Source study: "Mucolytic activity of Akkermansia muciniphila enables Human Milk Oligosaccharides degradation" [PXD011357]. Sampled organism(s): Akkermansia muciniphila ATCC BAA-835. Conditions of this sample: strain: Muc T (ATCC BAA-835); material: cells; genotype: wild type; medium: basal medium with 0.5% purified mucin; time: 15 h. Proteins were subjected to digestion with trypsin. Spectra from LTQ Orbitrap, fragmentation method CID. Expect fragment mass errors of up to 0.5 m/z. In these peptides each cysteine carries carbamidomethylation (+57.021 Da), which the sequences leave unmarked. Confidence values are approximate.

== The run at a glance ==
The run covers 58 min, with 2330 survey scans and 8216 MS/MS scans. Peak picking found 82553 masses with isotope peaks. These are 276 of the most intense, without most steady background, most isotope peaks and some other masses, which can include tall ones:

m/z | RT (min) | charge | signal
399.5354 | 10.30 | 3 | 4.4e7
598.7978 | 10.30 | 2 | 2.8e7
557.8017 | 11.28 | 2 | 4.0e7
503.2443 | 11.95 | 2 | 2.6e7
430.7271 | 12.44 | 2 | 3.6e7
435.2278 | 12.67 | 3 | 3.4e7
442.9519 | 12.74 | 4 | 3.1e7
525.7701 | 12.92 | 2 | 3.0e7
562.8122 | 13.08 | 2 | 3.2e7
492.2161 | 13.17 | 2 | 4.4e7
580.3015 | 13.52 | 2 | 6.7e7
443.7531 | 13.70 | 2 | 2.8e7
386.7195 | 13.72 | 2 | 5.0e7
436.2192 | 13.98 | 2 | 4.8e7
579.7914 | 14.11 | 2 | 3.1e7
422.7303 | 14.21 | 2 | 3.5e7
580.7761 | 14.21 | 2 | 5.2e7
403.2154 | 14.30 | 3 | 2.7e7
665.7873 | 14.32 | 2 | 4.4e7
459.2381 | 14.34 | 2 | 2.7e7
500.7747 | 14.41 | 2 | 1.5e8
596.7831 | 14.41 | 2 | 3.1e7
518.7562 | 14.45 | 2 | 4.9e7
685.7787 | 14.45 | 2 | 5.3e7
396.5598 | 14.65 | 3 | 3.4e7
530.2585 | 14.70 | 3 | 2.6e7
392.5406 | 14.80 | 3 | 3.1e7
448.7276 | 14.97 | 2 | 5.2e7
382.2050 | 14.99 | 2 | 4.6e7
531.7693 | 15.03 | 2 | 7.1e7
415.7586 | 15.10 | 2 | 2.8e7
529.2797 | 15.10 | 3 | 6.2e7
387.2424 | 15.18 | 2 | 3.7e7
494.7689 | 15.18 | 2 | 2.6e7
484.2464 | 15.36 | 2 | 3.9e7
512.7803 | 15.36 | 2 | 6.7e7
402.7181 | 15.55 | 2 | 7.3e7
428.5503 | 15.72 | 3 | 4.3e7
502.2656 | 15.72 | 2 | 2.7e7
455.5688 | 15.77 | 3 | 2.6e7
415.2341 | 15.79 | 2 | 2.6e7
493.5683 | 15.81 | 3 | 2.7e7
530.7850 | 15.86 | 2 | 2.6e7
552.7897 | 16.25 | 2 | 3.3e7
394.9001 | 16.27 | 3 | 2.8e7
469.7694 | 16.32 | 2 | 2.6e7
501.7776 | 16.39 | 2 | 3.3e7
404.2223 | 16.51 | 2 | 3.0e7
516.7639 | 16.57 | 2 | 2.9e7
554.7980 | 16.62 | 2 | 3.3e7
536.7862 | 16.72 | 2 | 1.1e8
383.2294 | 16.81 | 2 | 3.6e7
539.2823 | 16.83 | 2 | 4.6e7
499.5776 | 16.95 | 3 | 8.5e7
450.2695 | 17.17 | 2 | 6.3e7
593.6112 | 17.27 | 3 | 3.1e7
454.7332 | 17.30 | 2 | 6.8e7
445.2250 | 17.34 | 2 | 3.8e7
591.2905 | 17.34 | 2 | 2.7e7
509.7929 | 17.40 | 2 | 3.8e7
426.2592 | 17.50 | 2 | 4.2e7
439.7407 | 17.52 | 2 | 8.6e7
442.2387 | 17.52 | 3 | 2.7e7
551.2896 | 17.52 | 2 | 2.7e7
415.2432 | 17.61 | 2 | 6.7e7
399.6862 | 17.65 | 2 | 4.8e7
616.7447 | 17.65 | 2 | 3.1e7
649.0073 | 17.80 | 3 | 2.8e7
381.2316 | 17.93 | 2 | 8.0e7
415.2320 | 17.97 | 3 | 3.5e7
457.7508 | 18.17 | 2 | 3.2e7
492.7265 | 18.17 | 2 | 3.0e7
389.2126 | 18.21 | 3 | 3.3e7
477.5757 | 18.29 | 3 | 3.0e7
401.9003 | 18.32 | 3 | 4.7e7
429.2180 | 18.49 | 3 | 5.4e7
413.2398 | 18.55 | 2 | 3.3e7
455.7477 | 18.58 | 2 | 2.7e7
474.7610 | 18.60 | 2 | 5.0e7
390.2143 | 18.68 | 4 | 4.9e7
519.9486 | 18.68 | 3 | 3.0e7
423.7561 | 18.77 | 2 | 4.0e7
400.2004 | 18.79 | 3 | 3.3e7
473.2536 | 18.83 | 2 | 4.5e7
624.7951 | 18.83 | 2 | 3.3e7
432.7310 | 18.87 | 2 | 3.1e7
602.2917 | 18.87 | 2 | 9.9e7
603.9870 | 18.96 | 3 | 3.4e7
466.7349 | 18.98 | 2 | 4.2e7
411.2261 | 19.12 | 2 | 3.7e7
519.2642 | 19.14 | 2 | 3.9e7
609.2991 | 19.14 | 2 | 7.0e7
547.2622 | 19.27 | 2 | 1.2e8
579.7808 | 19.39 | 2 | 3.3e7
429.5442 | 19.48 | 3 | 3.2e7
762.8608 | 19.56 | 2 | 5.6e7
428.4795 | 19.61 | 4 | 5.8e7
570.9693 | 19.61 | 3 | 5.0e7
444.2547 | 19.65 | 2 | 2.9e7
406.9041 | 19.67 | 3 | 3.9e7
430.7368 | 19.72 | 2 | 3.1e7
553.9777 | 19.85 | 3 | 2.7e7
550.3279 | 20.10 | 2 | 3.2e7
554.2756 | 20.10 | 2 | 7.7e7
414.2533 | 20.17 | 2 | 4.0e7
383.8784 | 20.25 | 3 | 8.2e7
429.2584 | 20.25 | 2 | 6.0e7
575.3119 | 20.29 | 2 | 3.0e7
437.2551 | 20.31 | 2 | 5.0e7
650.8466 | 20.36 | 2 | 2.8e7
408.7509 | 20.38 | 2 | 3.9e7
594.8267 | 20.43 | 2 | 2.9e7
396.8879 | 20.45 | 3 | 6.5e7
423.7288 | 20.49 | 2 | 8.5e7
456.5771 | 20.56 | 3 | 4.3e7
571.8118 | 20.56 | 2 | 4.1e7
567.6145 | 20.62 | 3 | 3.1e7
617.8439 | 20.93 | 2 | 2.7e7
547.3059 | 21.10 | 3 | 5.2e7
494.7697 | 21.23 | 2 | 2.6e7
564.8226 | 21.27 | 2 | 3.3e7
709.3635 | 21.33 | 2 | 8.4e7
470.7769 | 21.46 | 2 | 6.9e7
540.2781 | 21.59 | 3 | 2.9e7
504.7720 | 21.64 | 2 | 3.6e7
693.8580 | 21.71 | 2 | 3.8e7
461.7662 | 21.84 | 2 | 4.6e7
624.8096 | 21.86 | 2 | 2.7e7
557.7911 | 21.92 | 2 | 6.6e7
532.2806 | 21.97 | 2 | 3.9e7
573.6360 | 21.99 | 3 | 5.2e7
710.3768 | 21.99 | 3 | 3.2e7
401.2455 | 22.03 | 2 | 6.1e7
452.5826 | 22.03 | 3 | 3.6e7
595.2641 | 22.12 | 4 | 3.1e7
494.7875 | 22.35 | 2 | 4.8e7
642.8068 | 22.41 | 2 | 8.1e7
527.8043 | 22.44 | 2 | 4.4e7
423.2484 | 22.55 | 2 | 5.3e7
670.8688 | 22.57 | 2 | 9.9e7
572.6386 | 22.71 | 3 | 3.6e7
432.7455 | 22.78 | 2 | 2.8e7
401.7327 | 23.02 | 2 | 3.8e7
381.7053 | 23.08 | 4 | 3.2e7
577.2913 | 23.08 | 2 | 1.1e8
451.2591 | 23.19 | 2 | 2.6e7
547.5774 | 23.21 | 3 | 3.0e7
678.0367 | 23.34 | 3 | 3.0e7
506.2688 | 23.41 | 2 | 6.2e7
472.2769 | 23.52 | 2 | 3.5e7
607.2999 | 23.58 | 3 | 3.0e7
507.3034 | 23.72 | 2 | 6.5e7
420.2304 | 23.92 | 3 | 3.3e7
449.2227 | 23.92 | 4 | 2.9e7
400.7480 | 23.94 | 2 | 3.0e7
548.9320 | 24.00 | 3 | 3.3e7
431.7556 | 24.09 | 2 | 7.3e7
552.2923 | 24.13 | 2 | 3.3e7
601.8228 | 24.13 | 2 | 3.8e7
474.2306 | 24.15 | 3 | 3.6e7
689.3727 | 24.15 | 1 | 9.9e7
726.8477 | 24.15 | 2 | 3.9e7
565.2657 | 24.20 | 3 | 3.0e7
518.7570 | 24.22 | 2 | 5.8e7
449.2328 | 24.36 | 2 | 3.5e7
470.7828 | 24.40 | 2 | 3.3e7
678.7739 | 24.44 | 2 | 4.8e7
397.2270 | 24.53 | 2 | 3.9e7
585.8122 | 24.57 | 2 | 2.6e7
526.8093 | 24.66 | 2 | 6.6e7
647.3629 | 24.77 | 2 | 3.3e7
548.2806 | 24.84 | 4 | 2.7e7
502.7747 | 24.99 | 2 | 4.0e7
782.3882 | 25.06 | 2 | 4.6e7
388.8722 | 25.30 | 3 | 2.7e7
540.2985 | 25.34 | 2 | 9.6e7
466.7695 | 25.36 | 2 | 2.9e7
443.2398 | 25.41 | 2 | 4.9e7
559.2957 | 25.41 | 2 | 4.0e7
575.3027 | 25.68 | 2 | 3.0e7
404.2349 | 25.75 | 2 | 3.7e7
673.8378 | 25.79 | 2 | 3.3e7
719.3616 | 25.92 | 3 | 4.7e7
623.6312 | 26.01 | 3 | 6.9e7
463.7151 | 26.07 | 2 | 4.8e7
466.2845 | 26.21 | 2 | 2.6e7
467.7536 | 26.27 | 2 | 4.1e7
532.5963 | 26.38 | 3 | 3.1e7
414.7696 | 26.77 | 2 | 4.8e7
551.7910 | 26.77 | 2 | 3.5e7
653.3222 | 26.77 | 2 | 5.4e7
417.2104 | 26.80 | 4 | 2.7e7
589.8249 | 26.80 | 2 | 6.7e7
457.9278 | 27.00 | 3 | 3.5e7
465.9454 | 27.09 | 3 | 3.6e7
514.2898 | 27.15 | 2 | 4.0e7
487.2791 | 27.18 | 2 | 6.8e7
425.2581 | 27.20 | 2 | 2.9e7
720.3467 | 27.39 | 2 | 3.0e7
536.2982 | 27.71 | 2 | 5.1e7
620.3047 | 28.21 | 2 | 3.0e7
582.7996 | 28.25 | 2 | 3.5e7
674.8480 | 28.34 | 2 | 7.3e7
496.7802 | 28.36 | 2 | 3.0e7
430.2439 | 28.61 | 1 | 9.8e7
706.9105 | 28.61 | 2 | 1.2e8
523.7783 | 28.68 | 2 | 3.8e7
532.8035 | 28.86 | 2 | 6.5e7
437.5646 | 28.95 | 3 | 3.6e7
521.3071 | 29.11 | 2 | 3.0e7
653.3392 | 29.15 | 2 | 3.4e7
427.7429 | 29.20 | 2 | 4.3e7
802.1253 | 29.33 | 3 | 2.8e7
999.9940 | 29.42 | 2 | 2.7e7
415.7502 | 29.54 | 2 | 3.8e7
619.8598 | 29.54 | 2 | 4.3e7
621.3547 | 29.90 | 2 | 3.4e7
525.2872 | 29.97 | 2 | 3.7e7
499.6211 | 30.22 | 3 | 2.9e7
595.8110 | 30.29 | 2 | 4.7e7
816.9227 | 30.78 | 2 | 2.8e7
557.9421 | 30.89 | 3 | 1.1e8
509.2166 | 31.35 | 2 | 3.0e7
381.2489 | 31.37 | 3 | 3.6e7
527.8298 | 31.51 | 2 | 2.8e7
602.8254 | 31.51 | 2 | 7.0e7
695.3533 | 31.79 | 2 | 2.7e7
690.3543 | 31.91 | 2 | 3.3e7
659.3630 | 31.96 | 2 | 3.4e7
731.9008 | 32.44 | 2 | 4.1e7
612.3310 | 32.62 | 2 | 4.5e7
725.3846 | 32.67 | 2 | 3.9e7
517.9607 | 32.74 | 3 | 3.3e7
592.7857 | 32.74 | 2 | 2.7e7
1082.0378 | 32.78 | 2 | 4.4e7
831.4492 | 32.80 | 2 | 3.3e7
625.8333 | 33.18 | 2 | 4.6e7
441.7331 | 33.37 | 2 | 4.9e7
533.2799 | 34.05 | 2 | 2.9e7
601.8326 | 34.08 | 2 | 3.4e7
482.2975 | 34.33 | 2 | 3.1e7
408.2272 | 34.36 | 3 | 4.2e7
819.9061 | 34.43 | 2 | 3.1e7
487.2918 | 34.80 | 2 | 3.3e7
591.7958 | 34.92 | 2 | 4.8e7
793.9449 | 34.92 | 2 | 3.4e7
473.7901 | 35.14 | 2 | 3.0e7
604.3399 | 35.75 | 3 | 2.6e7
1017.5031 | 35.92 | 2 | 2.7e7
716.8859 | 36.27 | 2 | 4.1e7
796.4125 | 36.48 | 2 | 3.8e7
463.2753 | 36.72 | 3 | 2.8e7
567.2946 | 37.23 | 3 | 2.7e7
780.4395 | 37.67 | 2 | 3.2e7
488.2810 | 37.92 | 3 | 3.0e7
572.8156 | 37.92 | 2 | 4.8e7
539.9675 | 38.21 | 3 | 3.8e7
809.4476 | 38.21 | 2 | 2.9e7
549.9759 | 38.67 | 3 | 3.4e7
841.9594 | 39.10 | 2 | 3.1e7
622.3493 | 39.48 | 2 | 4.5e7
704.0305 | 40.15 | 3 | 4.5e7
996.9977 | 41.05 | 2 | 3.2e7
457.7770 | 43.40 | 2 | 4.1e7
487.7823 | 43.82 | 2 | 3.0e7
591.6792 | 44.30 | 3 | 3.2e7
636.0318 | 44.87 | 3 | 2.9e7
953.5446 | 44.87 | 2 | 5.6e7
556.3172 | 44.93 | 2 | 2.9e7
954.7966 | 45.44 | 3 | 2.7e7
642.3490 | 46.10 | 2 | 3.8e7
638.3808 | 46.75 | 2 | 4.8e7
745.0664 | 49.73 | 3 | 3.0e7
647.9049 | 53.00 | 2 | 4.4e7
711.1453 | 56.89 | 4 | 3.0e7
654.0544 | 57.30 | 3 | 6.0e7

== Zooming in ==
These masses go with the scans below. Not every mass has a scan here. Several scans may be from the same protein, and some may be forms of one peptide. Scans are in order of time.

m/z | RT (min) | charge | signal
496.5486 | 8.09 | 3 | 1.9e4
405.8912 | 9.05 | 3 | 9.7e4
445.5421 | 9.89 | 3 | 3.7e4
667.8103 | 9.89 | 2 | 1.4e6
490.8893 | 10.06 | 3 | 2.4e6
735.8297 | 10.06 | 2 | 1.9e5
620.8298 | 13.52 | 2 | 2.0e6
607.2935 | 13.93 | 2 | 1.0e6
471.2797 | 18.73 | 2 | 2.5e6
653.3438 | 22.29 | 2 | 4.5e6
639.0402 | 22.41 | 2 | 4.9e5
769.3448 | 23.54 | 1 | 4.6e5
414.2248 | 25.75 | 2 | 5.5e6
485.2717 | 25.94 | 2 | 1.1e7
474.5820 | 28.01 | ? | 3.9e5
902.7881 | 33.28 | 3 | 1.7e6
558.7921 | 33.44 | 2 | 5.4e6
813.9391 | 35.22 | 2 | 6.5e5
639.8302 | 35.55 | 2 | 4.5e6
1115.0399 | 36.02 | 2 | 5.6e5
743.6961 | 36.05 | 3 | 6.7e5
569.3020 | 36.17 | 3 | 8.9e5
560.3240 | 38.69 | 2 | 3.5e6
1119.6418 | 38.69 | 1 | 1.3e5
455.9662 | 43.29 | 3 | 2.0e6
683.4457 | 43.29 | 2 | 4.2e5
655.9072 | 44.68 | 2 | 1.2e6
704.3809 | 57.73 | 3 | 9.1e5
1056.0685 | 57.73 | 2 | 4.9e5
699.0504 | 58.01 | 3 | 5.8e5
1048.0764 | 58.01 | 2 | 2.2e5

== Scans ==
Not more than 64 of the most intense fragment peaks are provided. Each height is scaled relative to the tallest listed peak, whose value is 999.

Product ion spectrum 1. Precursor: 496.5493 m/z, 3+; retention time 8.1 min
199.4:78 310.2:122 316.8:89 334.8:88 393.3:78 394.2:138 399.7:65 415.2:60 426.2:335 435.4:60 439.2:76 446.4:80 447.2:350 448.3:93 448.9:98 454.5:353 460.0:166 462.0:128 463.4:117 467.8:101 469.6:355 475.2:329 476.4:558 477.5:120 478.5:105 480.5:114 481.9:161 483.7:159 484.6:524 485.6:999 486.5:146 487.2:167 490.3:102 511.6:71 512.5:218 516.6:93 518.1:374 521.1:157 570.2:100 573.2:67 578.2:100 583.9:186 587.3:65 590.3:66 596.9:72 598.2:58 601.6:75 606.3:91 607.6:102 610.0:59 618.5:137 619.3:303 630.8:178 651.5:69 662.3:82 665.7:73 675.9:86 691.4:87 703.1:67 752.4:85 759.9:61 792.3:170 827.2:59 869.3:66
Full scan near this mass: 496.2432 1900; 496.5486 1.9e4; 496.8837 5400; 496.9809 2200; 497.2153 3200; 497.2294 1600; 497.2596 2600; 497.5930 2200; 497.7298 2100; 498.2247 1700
Ranking: {"M[Oxidation]EYKDDATAGN[Deamidated]GAK": "tentative"}
Marked peaks:
- b8^2, 485.6
- y6, 518.1
- y5, 447.2
- b7-18^2, 426.2
- y7, 619.3
- y7^2, 310.2
- b11^2, 607.6
- y5+i, 448.3
- y12^2, 606.3
- b7, 869.3
- b6^2, 399.7
- b7^2, 435.4

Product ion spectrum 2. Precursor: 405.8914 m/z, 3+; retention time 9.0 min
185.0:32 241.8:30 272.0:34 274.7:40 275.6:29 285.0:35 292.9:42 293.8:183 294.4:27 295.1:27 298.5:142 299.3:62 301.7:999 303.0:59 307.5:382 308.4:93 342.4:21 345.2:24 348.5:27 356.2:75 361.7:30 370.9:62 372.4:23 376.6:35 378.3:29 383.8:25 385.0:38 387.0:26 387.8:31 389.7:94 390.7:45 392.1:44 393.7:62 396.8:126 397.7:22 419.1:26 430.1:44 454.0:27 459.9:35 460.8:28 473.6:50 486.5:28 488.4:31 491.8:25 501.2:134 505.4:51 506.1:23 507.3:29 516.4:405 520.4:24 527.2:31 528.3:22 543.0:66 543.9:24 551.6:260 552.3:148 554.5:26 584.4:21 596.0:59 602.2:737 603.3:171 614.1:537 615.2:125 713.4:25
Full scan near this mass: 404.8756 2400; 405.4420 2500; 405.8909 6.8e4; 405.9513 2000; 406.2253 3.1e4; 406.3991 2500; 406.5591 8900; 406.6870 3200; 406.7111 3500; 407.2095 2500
Ranking: {"IAKETAPDGSVK": "confident"}
Marked peaks:
- y6^2, 301.7
- y6, 602.2
- b6, 614.1
- y10^2, 516.4
- b6^2, 307.5
- y11^2, 551.6
- y6+i, 603.3
- b6-18^2, 298.5
- b6+i, 615.2
- b2, 185.0

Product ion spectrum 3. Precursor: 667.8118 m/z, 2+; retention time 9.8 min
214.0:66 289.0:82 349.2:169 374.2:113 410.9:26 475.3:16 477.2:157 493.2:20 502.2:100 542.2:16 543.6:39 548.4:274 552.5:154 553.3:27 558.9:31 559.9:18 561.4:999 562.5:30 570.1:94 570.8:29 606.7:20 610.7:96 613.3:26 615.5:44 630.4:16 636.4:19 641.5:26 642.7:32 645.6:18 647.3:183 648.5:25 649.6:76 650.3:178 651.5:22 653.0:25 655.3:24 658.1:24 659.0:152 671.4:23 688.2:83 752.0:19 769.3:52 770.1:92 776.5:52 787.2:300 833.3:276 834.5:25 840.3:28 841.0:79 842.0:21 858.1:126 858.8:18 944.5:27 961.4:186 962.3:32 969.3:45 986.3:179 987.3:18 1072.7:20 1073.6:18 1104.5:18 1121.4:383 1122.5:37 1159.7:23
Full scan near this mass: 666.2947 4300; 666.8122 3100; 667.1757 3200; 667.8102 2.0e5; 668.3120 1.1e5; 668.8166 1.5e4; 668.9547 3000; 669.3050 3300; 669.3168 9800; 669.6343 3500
Ranking: {"NVCQGEVAQSSR": "confident"}
Marked peaks:
- y10^2, 561.4
- y10, 1121.4
- b7, 787.2
- y8, 833.3
- y5, 548.4
- y9, 961.4
- y6, 647.3
- b9, 986.3
- y3, 349.2
- y4, 477.2
- y10-18^2, 552.5
- precursor-18^2, 659.0
- b8, 858.1
- b3, 374.2
- b4, 502.2
- y11^2, 610.7
- b7-17, 770.1
- b6, 688.2
- b2, 214.0
- y7, 776.5
- b7-18, 769.3
- b9-17, 969.3
- y10+i, 1122.5
- y9+i, 962.3
- b8-18, 840.3
- y9-17, 944.5
- y6+i, 648.5
- y8+i, 834.5
- b9+i, 987.3

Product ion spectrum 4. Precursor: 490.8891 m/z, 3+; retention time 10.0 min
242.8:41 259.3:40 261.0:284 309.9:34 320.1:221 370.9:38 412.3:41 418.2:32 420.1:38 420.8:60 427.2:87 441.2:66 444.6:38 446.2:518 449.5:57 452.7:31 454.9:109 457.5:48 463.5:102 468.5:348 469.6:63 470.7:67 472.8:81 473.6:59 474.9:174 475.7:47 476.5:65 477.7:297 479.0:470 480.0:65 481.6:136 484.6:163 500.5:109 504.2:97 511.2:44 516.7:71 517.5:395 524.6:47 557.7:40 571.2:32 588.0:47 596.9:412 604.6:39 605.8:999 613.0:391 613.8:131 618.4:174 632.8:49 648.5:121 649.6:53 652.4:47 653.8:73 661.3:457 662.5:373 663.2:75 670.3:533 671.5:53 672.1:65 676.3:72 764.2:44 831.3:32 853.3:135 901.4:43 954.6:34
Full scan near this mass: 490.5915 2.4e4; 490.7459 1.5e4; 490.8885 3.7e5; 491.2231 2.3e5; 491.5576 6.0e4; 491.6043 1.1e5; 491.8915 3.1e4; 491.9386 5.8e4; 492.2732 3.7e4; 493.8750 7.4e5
Ranking: {"MEYKDDATAGNGAK": "confident"}
Marked peaks:
- y12^2, 605.8
- y13^2, 670.3
- y5, 446.2
- y13-18^2, 661.3
- y12-18^2, 596.9
- b8^2, 477.7
- b2, 261.0
- b12-18^2 or y7, 618.4
- b7, 853.3
- b9-18^2, 504.2
- b7^2, 427.2
- y10-18, 901.4

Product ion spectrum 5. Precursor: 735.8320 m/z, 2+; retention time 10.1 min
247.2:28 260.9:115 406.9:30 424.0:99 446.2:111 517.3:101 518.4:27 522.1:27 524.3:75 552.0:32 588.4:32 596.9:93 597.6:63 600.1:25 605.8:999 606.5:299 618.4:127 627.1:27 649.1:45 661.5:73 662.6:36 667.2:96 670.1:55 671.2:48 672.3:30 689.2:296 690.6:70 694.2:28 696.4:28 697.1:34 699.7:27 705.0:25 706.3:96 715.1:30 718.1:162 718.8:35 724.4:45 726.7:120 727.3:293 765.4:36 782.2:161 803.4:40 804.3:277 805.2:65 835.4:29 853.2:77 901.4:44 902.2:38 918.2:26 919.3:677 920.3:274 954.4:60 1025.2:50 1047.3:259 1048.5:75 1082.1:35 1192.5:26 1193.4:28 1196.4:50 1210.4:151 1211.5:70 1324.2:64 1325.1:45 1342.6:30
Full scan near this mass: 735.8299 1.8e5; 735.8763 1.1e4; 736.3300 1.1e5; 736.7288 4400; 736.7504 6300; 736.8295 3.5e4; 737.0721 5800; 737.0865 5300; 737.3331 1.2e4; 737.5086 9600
Same neutral mass as scan 4, at another charge and at about the same time. The peaks in common include scan 4's b2, b7, y5 and y12^2.
Ranking: {"MEYKDDATAGNGAK": "confident"}
Marked peaks:
- y12^2, 605.8
- y10, 919.3
- y8, 689.2
- y9, 804.3
- y10+i, 920.3
- y11, 1047.3
- b6, 782.2
- y12, 1210.4
- y7 or b12-18^2, 618.4
- precursor-18^2, 726.7
- b2, 260.9
- y5, 446.2
- y6, 517.3
- b3, 424.0
- b5, 667.2
- y12-18^2, 596.9
- b7, 853.2
- y11+i, 1048.5
- y12+i, 1211.5
- y9+i, 805.2
- b8, 954.4
- b9, 1025.2
- b11, 1196.4
- b5-18, 649.1
- y10-18, 901.4
- b4, 552.0
- b7-18, 835.4
- y12-17, 1193.4
- y6+i, 518.4
- y12-18, 1192.5

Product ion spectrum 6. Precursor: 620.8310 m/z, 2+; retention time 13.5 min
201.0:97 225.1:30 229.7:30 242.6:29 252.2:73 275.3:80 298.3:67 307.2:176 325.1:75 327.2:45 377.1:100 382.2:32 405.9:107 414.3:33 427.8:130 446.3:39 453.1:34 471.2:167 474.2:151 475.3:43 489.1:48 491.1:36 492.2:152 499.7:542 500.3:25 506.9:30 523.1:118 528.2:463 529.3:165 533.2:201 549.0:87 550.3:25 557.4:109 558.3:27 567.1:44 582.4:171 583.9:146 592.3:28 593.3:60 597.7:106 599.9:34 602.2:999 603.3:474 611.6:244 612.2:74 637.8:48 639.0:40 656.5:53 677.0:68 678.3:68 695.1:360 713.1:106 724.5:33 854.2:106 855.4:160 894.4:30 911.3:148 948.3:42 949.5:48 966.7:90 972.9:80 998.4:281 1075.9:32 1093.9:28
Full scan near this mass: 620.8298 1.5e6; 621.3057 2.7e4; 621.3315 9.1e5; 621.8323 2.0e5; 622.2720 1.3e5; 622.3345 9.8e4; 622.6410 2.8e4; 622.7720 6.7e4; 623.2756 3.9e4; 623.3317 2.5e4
Ranking: {"ELSGPTQPGVQK": "confident"}
Marked peaks:
- y10^2, 499.7
- y5, 528.2
- b7-18, 695.1
- y10, 998.4
- precursor-18^2, 611.6
- y5+i, 529.3
- y9, 911.3
- y8^2, 427.8
- y8, 854.2
- b10-17, 949.5
- b6-18, 567.1
- b10-18, 948.3
- b2-18, 225.1
- y9-17, 894.4

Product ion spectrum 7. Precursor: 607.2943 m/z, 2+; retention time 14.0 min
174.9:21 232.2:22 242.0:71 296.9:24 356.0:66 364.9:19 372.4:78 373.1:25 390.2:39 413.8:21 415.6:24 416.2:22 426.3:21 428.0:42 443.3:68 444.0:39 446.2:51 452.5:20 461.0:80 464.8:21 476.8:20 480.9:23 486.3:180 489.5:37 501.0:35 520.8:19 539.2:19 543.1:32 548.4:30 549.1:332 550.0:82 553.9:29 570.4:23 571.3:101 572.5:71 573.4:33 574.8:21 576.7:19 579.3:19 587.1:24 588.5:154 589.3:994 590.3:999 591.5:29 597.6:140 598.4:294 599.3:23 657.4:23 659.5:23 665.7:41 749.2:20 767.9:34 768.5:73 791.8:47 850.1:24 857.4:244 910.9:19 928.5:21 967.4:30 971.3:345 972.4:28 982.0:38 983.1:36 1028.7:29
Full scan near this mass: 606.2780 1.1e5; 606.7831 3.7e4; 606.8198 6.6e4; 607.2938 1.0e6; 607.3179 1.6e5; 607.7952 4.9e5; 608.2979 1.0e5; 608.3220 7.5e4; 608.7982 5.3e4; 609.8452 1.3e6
Ranking: {"GSSTLYGSSAAGR": "fairly confident"}
Marked peaks:
- precursor-18^2, 598.4
- y5, 461.0
- b5, 446.2
- b5-18, 428.0
- y5-17, 444.0
- y1, 174.9

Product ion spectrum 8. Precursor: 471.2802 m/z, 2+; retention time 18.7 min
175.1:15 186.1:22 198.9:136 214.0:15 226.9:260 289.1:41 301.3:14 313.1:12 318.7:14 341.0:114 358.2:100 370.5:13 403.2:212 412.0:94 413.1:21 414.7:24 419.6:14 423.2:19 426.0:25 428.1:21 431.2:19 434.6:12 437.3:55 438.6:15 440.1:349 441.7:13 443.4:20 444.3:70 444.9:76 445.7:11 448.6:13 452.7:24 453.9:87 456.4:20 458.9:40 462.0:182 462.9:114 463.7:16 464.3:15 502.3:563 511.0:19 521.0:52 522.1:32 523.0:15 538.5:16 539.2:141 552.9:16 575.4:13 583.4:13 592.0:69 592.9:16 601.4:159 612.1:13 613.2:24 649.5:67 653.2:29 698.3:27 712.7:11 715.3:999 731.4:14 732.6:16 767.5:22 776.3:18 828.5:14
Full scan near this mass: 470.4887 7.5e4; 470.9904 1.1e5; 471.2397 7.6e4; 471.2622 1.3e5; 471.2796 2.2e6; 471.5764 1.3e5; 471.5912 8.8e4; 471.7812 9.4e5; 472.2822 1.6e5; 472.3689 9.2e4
Ranking: {"LINVVNNR": "confident"}
Marked peaks:
- y6, 715.3
- y4, 502.3
- b4, 440.1
- b2, 226.9
- y3, 403.2
- precursor-18^2, 462.0
- y5, 601.4
- b5, 539.2
- a2, 198.9
- b3, 341.0
- y6^2, 358.2
- y2, 289.1
- b6, 653.2
- y6-17, 698.3
- y7^2, 414.7
- b7, 767.5

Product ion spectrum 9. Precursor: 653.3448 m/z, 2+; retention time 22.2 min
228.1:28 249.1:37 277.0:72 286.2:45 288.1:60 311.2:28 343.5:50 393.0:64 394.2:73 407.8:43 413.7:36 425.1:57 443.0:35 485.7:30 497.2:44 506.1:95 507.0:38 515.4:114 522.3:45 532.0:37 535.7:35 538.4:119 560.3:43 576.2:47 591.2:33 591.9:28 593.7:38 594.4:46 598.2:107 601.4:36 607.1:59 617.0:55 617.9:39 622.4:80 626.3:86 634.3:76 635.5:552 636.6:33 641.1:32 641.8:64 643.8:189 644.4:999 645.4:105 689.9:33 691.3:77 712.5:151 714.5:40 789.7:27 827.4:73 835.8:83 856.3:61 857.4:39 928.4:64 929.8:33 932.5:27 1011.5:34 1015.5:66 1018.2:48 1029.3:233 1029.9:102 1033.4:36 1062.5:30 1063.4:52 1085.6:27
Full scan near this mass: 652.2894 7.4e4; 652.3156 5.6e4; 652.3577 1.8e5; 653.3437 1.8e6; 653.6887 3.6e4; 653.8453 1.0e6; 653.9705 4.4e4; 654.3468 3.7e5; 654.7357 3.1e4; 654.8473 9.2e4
Ranking: {"LYTTDNPNVLR": "confident"}
Marked peaks:
- precursor-18^2, 644.4
- y9, 1029.3
- y6, 712.5
- y9^2, 515.4
- y5, 598.2
- b6-17, 691.3
- y7, 827.4
- b2, 277.0
- y8, 928.4
- y2, 288.1
- b5-18, 576.2
- b5, 594.4
- a2, 249.1
- y9-18, 1011.5

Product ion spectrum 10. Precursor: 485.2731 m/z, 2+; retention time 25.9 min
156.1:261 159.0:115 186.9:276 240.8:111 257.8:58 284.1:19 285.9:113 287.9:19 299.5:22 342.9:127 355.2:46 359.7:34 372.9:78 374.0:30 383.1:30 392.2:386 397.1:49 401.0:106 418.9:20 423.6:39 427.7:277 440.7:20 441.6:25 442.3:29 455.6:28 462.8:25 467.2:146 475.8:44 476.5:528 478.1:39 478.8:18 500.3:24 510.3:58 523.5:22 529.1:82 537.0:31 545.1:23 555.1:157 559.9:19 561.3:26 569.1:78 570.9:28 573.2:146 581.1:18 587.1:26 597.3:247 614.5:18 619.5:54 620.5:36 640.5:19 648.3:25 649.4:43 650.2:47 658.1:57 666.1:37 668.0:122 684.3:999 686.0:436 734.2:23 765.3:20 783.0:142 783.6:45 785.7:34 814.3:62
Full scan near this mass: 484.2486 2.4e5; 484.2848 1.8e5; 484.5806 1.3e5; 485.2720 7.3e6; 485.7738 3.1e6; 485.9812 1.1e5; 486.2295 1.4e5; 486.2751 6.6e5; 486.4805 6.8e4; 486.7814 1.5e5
Ranking: {"DAVSSLLKH": "confident"}
Marked peaks:
- y6, 684.3
- precursor-18^2, 476.5
- b7, 686.0
- y7^2, 392.2
- y8^2, 427.7
- b2, 186.9
- y1, 156.1
- y5, 597.3
- b6-18, 555.1
- b6, 573.2
- y6^2, 342.9
- b7-18, 668.0
- a2, 159.0
- b3, 285.9
- b4, 372.9
- b8, 814.3
- y4, 510.3
- y3, 397.1
- y2, 284.1

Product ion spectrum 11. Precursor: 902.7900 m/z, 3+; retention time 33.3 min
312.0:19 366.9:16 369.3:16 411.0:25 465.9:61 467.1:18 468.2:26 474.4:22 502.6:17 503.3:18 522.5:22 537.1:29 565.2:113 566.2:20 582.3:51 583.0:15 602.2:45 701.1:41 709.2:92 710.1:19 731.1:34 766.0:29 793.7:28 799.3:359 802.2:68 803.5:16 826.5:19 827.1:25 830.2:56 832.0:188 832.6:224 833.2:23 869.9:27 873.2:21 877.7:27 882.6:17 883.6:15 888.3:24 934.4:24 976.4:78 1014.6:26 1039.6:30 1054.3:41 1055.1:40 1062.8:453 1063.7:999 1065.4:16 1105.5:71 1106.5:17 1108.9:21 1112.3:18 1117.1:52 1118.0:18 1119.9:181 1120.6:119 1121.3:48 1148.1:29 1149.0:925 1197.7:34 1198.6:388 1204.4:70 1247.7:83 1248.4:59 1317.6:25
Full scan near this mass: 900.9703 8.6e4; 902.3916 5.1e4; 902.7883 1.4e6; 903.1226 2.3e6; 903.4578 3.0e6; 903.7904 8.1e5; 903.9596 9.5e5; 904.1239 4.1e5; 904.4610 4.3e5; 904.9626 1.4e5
Ranking: {"VLVVGNPCNTNALIAMHNASGVPSDR": "fairly confident"}
Marked peaks:
- y22^2, 1149.0
- y20^2, 1062.8
- y23^3, 799.3
- y24^3, 832.0
- y21^2, 1119.9
- b6-17, 565.2
- y20^3, 709.2
- y24^2, 1247.7
- b22^2, 1117.1
- b6, 582.3
- y10, 1039.6
- y17^2, 877.7
- y19^2, 1014.6
- y16^2, 827.1
- y18^2, 934.4
- b6-17+i, 566.2

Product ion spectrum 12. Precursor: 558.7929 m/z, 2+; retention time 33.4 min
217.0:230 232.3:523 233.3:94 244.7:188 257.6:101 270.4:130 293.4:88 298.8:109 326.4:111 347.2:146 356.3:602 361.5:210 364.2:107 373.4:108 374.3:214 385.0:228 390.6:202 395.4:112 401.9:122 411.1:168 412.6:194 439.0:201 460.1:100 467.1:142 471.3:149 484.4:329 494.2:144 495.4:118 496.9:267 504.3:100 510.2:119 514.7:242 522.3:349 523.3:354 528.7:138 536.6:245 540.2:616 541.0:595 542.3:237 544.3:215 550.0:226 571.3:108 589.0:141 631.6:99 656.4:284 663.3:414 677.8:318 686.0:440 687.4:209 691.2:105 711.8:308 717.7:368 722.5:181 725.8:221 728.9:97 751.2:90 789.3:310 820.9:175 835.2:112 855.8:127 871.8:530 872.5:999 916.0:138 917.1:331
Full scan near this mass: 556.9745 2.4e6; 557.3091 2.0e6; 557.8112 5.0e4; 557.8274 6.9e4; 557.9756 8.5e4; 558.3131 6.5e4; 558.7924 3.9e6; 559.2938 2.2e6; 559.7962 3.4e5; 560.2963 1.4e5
Ranking: no confident match

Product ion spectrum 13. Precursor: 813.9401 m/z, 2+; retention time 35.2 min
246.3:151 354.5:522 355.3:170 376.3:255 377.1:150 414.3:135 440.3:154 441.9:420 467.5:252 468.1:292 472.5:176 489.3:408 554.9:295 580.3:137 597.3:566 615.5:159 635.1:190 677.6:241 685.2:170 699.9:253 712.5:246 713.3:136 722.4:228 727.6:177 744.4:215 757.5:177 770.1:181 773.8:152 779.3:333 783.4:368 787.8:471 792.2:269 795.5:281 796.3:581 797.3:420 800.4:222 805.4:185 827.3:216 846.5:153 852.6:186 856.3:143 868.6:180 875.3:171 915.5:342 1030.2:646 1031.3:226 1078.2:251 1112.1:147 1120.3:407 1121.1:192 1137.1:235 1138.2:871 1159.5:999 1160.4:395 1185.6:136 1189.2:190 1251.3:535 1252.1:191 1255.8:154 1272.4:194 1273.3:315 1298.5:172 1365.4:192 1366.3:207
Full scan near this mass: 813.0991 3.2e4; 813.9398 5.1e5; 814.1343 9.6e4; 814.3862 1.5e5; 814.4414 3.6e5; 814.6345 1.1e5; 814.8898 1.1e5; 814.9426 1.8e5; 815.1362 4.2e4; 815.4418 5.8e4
Ranking: {"AIVALEDDPTILNSR": "confident"}
Marked peaks:
- y10, 1159.5
- y9, 1030.2
- b6, 597.3
- y4, 489.3
- y10+i, 1160.4
- y8, 915.5
- b5, 468.1
- y3, 376.3
- b7, 712.5
- y9+i, 1031.3
- y7, 800.4
- b8, 827.3
- y11, 1272.4
- b4, 355.3
- a5, 440.3
- y10^2 or b6-17, 580.3

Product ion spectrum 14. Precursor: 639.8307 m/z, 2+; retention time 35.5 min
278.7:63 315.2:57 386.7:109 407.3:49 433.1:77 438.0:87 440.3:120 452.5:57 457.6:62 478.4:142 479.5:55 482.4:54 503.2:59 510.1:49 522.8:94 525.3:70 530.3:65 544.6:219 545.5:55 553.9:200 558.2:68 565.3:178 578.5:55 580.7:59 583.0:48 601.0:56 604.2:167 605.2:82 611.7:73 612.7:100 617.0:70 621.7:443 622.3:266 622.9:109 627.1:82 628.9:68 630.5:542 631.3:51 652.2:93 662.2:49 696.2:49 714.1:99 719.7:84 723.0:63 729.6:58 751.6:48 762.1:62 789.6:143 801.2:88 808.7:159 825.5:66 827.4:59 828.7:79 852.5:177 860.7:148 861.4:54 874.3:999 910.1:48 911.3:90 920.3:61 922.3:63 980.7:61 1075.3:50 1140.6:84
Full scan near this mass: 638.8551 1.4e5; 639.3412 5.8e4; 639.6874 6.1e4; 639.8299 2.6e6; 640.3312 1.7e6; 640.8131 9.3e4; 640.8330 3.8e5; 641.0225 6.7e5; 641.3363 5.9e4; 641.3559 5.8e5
Ranking: unidentified

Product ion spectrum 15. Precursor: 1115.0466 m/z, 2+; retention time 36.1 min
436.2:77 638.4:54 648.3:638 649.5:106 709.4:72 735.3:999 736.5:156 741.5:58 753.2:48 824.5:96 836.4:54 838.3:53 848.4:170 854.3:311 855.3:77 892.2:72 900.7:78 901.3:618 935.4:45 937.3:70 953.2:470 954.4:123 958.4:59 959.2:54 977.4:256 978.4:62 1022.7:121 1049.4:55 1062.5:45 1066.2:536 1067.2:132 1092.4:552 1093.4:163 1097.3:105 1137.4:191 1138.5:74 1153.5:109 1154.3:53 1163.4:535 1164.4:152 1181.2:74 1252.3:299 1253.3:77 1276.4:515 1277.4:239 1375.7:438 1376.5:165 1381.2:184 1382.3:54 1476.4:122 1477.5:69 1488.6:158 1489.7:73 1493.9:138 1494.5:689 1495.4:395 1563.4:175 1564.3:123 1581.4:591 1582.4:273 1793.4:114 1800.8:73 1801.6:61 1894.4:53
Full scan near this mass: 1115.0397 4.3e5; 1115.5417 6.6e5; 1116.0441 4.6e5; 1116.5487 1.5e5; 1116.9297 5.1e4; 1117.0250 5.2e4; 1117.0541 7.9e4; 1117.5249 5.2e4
Ranking: {"LAEDPSQIVLADEISPDTCR": "confident"}
Marked peaks:
- y6, 735.3
- b14, 1494.5
- y5, 648.3
- y16^2, 901.3
- y9, 1092.4
- b10, 1066.2
- y10, 1163.4
- y11, 1276.4
- b9, 953.2
- y12, 1375.7
- b14+i, 1495.4
- b8, 854.3
- b12, 1252.3
- y8, 977.4
- y11+i, 1277.4
- b11, 1137.4
- y7, 848.4
- y12+i, 1376.5
- y9+i, 1093.4
- y13, 1488.6
- y6+i, 736.5
- y10+i, 1164.4
- b10+i, 1067.2
- b9+i, 954.4
- y18^2, 1022.7
- b12+i, 1253.3
- b8+i, 855.3
- y3, 436.2
- b11+i, 1138.5
- y13+i, 1489.7
- y16, 1800.8
- y8+i, 978.4
- y16+i, 1801.6
- y17^2, 958.4
- b7, 741.5
- b10-17, 1049.4
- b8-18, 836.4
- b9-18, 935.4

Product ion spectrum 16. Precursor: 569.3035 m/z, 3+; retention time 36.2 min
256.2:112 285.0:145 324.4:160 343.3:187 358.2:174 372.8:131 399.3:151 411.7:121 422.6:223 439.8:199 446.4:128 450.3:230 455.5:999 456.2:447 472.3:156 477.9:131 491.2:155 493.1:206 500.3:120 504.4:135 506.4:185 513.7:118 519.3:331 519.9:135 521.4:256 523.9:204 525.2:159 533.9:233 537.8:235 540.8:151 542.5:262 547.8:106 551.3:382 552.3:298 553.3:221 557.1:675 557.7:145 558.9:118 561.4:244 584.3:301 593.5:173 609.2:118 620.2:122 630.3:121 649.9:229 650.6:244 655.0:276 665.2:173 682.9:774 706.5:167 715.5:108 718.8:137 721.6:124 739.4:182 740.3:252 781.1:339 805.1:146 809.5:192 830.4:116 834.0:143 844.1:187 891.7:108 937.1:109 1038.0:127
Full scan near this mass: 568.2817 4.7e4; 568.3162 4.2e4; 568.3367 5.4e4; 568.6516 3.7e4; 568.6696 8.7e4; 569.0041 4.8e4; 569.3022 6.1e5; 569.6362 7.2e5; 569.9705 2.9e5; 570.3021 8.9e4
Ranking: {"EVLPLKNDFEAQFR": "confident"}
Marked peaks:
- b8^2, 455.5
- y11^2, 682.9
- b10-18^2, 584.3
- y4, 521.4
- y3, 450.3
- y12^2, 739.4
- b10^2, 593.5
- y8^2, 513.7

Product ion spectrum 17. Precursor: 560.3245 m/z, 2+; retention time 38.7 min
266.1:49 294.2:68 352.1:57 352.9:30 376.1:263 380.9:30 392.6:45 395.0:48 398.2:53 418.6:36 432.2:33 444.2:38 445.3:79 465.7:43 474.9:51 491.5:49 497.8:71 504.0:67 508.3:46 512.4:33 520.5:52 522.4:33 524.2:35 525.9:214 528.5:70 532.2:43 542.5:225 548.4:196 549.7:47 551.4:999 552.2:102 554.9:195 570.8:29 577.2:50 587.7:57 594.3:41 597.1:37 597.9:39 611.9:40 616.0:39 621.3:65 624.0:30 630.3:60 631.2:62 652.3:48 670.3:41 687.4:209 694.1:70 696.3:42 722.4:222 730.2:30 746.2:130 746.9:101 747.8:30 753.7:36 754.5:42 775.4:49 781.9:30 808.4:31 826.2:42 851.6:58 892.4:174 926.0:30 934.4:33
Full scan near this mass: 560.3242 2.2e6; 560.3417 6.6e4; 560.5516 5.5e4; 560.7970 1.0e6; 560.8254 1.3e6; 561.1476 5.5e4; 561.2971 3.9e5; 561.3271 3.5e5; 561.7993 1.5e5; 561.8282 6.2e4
Ranking: {"QVGLTLVDFK": "confident"}
Marked peaks:
- precursor-18^2, 551.4
- y6, 722.4
- y8, 892.4
- y2, 294.2
- y5, 621.3
- b4, 398.2
- y4, 508.3
- b6-18, 594.3
- b8-18, 808.4

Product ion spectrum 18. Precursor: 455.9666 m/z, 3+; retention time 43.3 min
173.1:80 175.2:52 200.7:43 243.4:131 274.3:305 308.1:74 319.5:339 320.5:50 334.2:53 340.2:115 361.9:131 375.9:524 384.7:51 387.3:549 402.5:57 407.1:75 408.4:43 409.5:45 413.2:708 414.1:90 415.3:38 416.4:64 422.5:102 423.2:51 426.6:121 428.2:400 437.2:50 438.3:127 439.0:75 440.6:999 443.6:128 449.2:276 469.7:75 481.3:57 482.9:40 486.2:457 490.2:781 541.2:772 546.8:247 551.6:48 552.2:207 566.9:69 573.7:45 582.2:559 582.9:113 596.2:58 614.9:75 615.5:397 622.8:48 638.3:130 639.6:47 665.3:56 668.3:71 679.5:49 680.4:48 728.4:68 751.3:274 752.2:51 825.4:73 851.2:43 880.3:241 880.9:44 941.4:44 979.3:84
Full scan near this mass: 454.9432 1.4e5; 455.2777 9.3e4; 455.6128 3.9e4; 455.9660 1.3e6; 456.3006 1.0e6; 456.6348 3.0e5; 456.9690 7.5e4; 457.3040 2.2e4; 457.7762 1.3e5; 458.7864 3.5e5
Ranking: {"KVSILPLEVIVR": "confident"}
Marked peaks:
- b8^2, 440.6
- b9^2, 490.2
- b5, 541.2
- y7^2, 413.2
- y3, 387.3
- b7^2, 375.9
- y4, 486.2
- b4, 428.2
- y5, 615.5
- b6^2, 319.5
- y2, 274.3
- b7, 751.3
- b10^2, 546.8
- b8, 880.3
- b6, 638.3
- y8^2, 469.7
- y7, 825.4
- y6, 728.4
- y1, 175.2
- b7+i, 752.2

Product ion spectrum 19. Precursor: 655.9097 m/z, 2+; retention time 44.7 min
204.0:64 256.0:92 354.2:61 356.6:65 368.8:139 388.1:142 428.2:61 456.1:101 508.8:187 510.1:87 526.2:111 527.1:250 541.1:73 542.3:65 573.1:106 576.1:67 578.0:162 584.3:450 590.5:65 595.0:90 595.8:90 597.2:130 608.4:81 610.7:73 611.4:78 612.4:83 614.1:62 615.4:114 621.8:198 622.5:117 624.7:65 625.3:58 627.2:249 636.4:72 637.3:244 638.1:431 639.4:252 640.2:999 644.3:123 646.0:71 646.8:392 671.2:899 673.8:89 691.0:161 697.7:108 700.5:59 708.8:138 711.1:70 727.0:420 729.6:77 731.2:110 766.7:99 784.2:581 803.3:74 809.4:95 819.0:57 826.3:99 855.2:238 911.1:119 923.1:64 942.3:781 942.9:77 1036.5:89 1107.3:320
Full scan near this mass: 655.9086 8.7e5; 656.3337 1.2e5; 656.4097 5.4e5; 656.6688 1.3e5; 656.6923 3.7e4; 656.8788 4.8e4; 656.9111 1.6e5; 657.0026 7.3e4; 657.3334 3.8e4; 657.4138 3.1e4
Ranking: {"AALLSALSPVLAGK": "confident"}
Marked peaks:
- b7, 640.2
- y7, 671.2
- y10, 942.3
- y8, 784.2
- y6, 584.3
- b8, 727.0
- precursor-18^2, 646.8
- b12, 1107.3
- b6, 527.1
- y9, 855.2
- y4, 388.1
- b5, 456.1
- b3, 256.0
- b11, 1036.5
- y2, 204.0
- b10, 923.1

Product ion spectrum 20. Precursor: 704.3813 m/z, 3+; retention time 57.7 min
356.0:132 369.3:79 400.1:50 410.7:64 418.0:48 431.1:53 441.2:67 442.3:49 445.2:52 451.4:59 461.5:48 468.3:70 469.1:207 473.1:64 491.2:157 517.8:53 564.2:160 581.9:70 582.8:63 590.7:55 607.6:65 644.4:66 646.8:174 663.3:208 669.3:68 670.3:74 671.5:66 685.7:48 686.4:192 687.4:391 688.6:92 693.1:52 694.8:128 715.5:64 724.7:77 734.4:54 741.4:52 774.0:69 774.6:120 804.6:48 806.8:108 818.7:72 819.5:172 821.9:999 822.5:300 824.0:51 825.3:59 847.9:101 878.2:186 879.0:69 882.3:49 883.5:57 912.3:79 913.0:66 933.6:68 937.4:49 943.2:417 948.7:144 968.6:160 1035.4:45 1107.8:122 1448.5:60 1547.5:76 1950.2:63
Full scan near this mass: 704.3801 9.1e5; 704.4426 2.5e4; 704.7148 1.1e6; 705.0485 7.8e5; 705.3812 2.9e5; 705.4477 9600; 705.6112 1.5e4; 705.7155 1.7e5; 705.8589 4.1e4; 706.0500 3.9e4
Ranking: {"LLEIPPAMNALEGVVM[Oxidation]ELR": "confident"}
Marked peaks:
- y15^2, 821.9
- y17^2, 943.2
- y5 or b6, 663.3
- b4, 469.1
- y16^2, 878.2
- b12^2, 646.8
- y7, 819.5
- y4, 564.2
- b3, 356.0
- b15^2, 774.6
- b16^2, 847.9
- b17^2, 912.3
- b7, 734.4
- y3-17, 400.1

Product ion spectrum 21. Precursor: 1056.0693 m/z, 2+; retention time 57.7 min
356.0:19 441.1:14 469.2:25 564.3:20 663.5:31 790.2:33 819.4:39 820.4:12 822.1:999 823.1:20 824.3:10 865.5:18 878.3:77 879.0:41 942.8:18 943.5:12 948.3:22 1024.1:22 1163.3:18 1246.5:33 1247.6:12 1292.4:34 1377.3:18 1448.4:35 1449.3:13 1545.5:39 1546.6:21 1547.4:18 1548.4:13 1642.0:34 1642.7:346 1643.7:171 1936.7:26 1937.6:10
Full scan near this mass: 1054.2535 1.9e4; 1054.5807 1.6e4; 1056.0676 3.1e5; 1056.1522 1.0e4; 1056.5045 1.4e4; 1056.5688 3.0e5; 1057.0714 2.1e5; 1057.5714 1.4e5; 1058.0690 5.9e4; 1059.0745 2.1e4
Same neutral mass as scan 20, at another charge and at about the same time. The peaks in common include scan 20's b4, y7, y15^2 and y16^2.
Ranking: {"LLEIPPAMNALEGVVM[Oxidation]ELR": "confident"}
Marked peaks:
- y15^2, 822.1
- y15, 1642.7
- y15+i, 1643.7
- y16^2, 878.3
- y14, 1545.5
- y7, 819.4
- b12, 1292.4
- y11, 1246.5
- b18, 1936.7
- b4, 469.2
- y8, 948.3
- y14+i, 1546.6
- y11+i, 1247.6
- y7+i, 820.4
- b18+i, 1937.6

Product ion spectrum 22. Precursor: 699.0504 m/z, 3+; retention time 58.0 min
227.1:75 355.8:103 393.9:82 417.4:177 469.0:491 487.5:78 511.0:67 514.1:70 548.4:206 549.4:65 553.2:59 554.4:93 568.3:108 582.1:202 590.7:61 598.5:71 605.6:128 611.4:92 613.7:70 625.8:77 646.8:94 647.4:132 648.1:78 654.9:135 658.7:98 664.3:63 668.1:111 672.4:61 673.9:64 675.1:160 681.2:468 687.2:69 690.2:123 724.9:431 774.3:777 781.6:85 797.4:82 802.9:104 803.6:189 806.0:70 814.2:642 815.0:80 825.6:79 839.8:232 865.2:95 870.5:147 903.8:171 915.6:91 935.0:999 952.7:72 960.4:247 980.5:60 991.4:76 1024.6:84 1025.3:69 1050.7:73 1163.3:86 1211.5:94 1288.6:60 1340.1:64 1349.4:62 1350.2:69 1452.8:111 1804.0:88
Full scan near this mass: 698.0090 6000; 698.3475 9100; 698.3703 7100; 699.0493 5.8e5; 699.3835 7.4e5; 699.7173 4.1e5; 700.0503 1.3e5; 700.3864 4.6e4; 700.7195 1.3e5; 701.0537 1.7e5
Relative to scan 20, the neutral mass is about 15.99 Da lighter. Recurring here: scan 20's b12^2 and b15^2. Moved by the same mass, divided by the ion's charge: scan 20's b16^2 to 839.8, y4 to 548.4, y7 to 803.6, y15^2 to 814.2, y16^2 to 870.5.
Ranking: {"LLEIPPAMNALEGVVMELR": "confident"}
Marked peaks:
- y17^2, 935.0
- b15^2, 774.3
- y15^2, 814.2
- y12^2, 681.2
- b14^2, 724.9
- b16^2, 839.8
- y4, 548.4
- y7, 803.6
- y3, 417.4
- y16^2, 870.5
- y5, 647.4
- b12^2, 646.8
- y8-17, 915.6
- b2, 227.1
- b10, 1050.7
- y4+i, 549.4
- y12-18^2, 672.4

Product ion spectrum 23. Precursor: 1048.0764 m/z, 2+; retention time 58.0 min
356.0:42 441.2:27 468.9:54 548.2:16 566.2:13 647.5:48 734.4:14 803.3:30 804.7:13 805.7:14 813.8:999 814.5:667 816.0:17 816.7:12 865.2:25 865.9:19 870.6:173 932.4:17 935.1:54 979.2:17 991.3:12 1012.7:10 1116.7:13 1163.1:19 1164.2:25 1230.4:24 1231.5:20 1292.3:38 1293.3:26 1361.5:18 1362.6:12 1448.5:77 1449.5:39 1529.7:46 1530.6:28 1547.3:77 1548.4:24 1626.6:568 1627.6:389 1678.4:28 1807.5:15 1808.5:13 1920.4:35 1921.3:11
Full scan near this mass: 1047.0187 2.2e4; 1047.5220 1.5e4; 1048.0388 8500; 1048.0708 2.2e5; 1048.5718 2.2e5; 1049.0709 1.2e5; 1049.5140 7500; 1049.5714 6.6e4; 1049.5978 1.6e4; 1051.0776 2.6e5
The same neutral mass as scan 22, at another charge and at about the same time. Shared peaks include scan 22's y7, y15^2, y16^2 and y17^2.
Ranking: {"LLEIPPAMNALEGVVMELR": "fairly confident"}
Marked peaks:
- y15^2, 813.8
- y15, 1626.6
- y15+i, 1627.6
- y16^2, 870.6
- b14, 1448.5
- b4, 468.9
- y17^2, 935.1
- b3, 356.0
- b14+i, 1449.5
- b12, 1292.3
- y7, 803.3
- b16, 1678.4
- a4, 441.2
- b12+i, 1293.3
- b8, 865.2
- y11, 1230.4
- y11+i, 1231.5
- b9, 979.2

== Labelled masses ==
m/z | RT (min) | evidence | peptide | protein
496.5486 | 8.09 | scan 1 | M[Oxidation]EYKDDATAGN[Deamidated]GAK (uncertain) | purC, if the peptide is right
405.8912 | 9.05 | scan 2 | IAKETAPDGSVK | YD repeat protein (B2UL94)
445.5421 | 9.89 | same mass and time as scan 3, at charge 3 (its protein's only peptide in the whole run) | NVCQGEVAQSSR | Polyprenyl synthetase (B2ULN0) (rests on one peptide)
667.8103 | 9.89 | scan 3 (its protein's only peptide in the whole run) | NVCQGEVAQSSR | Polyprenyl synthetase (B2ULN0) (rests on one peptide)
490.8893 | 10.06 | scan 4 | MEYKDDATAGNGAK | purC
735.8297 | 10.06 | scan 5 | MEYKDDATAGNGAK | purC
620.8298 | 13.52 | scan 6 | ELSGPTQPGVQK | PDZ domain-containing protein (B2UPN8)
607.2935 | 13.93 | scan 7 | GSSTLYGSSAAGR | YD repeat protein (B2UL94)
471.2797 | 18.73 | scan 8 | LINVVNNR | PDZ domain-containing protein (B2UPN8)
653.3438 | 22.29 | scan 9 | LYTTDNPNVLR | purC
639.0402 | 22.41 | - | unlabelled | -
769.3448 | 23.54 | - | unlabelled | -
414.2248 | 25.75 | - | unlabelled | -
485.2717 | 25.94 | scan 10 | DAVSSLLKH | mdh
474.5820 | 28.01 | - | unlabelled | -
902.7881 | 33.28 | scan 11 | VLVVGNPCNTNALIAMHNASGVPSDR | mdh
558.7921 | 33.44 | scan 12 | unlabelled | -
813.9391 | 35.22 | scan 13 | AIVALEDDPTILNSR | YD repeat protein (B2UL94)
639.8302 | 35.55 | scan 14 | unlabelled | -
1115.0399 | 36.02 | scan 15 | LAEDPSQIVLADEISPDTCR | purC
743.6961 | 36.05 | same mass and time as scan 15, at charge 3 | LAEDPSQIVLADEISPDTCR | purC
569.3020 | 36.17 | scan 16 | EVLPLKNDFEAQFR | PDZ domain-containing protein (B2UPN8)
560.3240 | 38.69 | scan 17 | QVGLTLVDFK | purC
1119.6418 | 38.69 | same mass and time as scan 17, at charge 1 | QVGLTLVDFK | purC
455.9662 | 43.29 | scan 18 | KVSILPLEVIVR | purC
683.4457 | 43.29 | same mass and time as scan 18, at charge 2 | KVSILPLEVIVR | purC
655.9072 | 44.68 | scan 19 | AALLSALSPVLAGK | YD repeat protein (B2UL94)
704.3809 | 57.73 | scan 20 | LLEIPPAMNALEGVVM[Oxidation]ELR | mdh
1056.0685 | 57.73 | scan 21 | LLEIPPAMNALEGVVM[Oxidation]ELR | mdh
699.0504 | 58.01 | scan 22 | LLEIPPAMNALEGVVMELR | mdh
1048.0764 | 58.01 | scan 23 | LLEIPPAMNALEGVVMELR | mdh

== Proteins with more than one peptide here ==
- Scans 2, 7, 13 and 19: 4 peptides of YD repeat protein (Amuc_0036, B2UL94). These scans cover residues 214-226, 573-584, 1009-1023 and 1059-1072 of its 1957 residues.
- Scans 4, 5, 9, 15, 17 and 18: 5 peptides of Phosphoribosylaminoimidazole-succinocarboxamide synthase (purC, B2UP00). These scans cover residues 12-36, 80-91, 165-174 and 180-199 of its 236 residues. Scan 1 may belong here too.
- Scans 6, 8 and 16: 3 peptides of PDZ domain-containing protein (Amuc_2107, B2UPN8). These scans cover residues 72-85, 1025-1032 and 1154-1165 of its 1458 residues.
- Scans 10, 11, 20, 21, 22 and 23: 3 peptides of Malate dehydrogenase (mdh, B2UKY5). These scans cover residues 40-58, 126-151 and 321-329 of its 329 residues.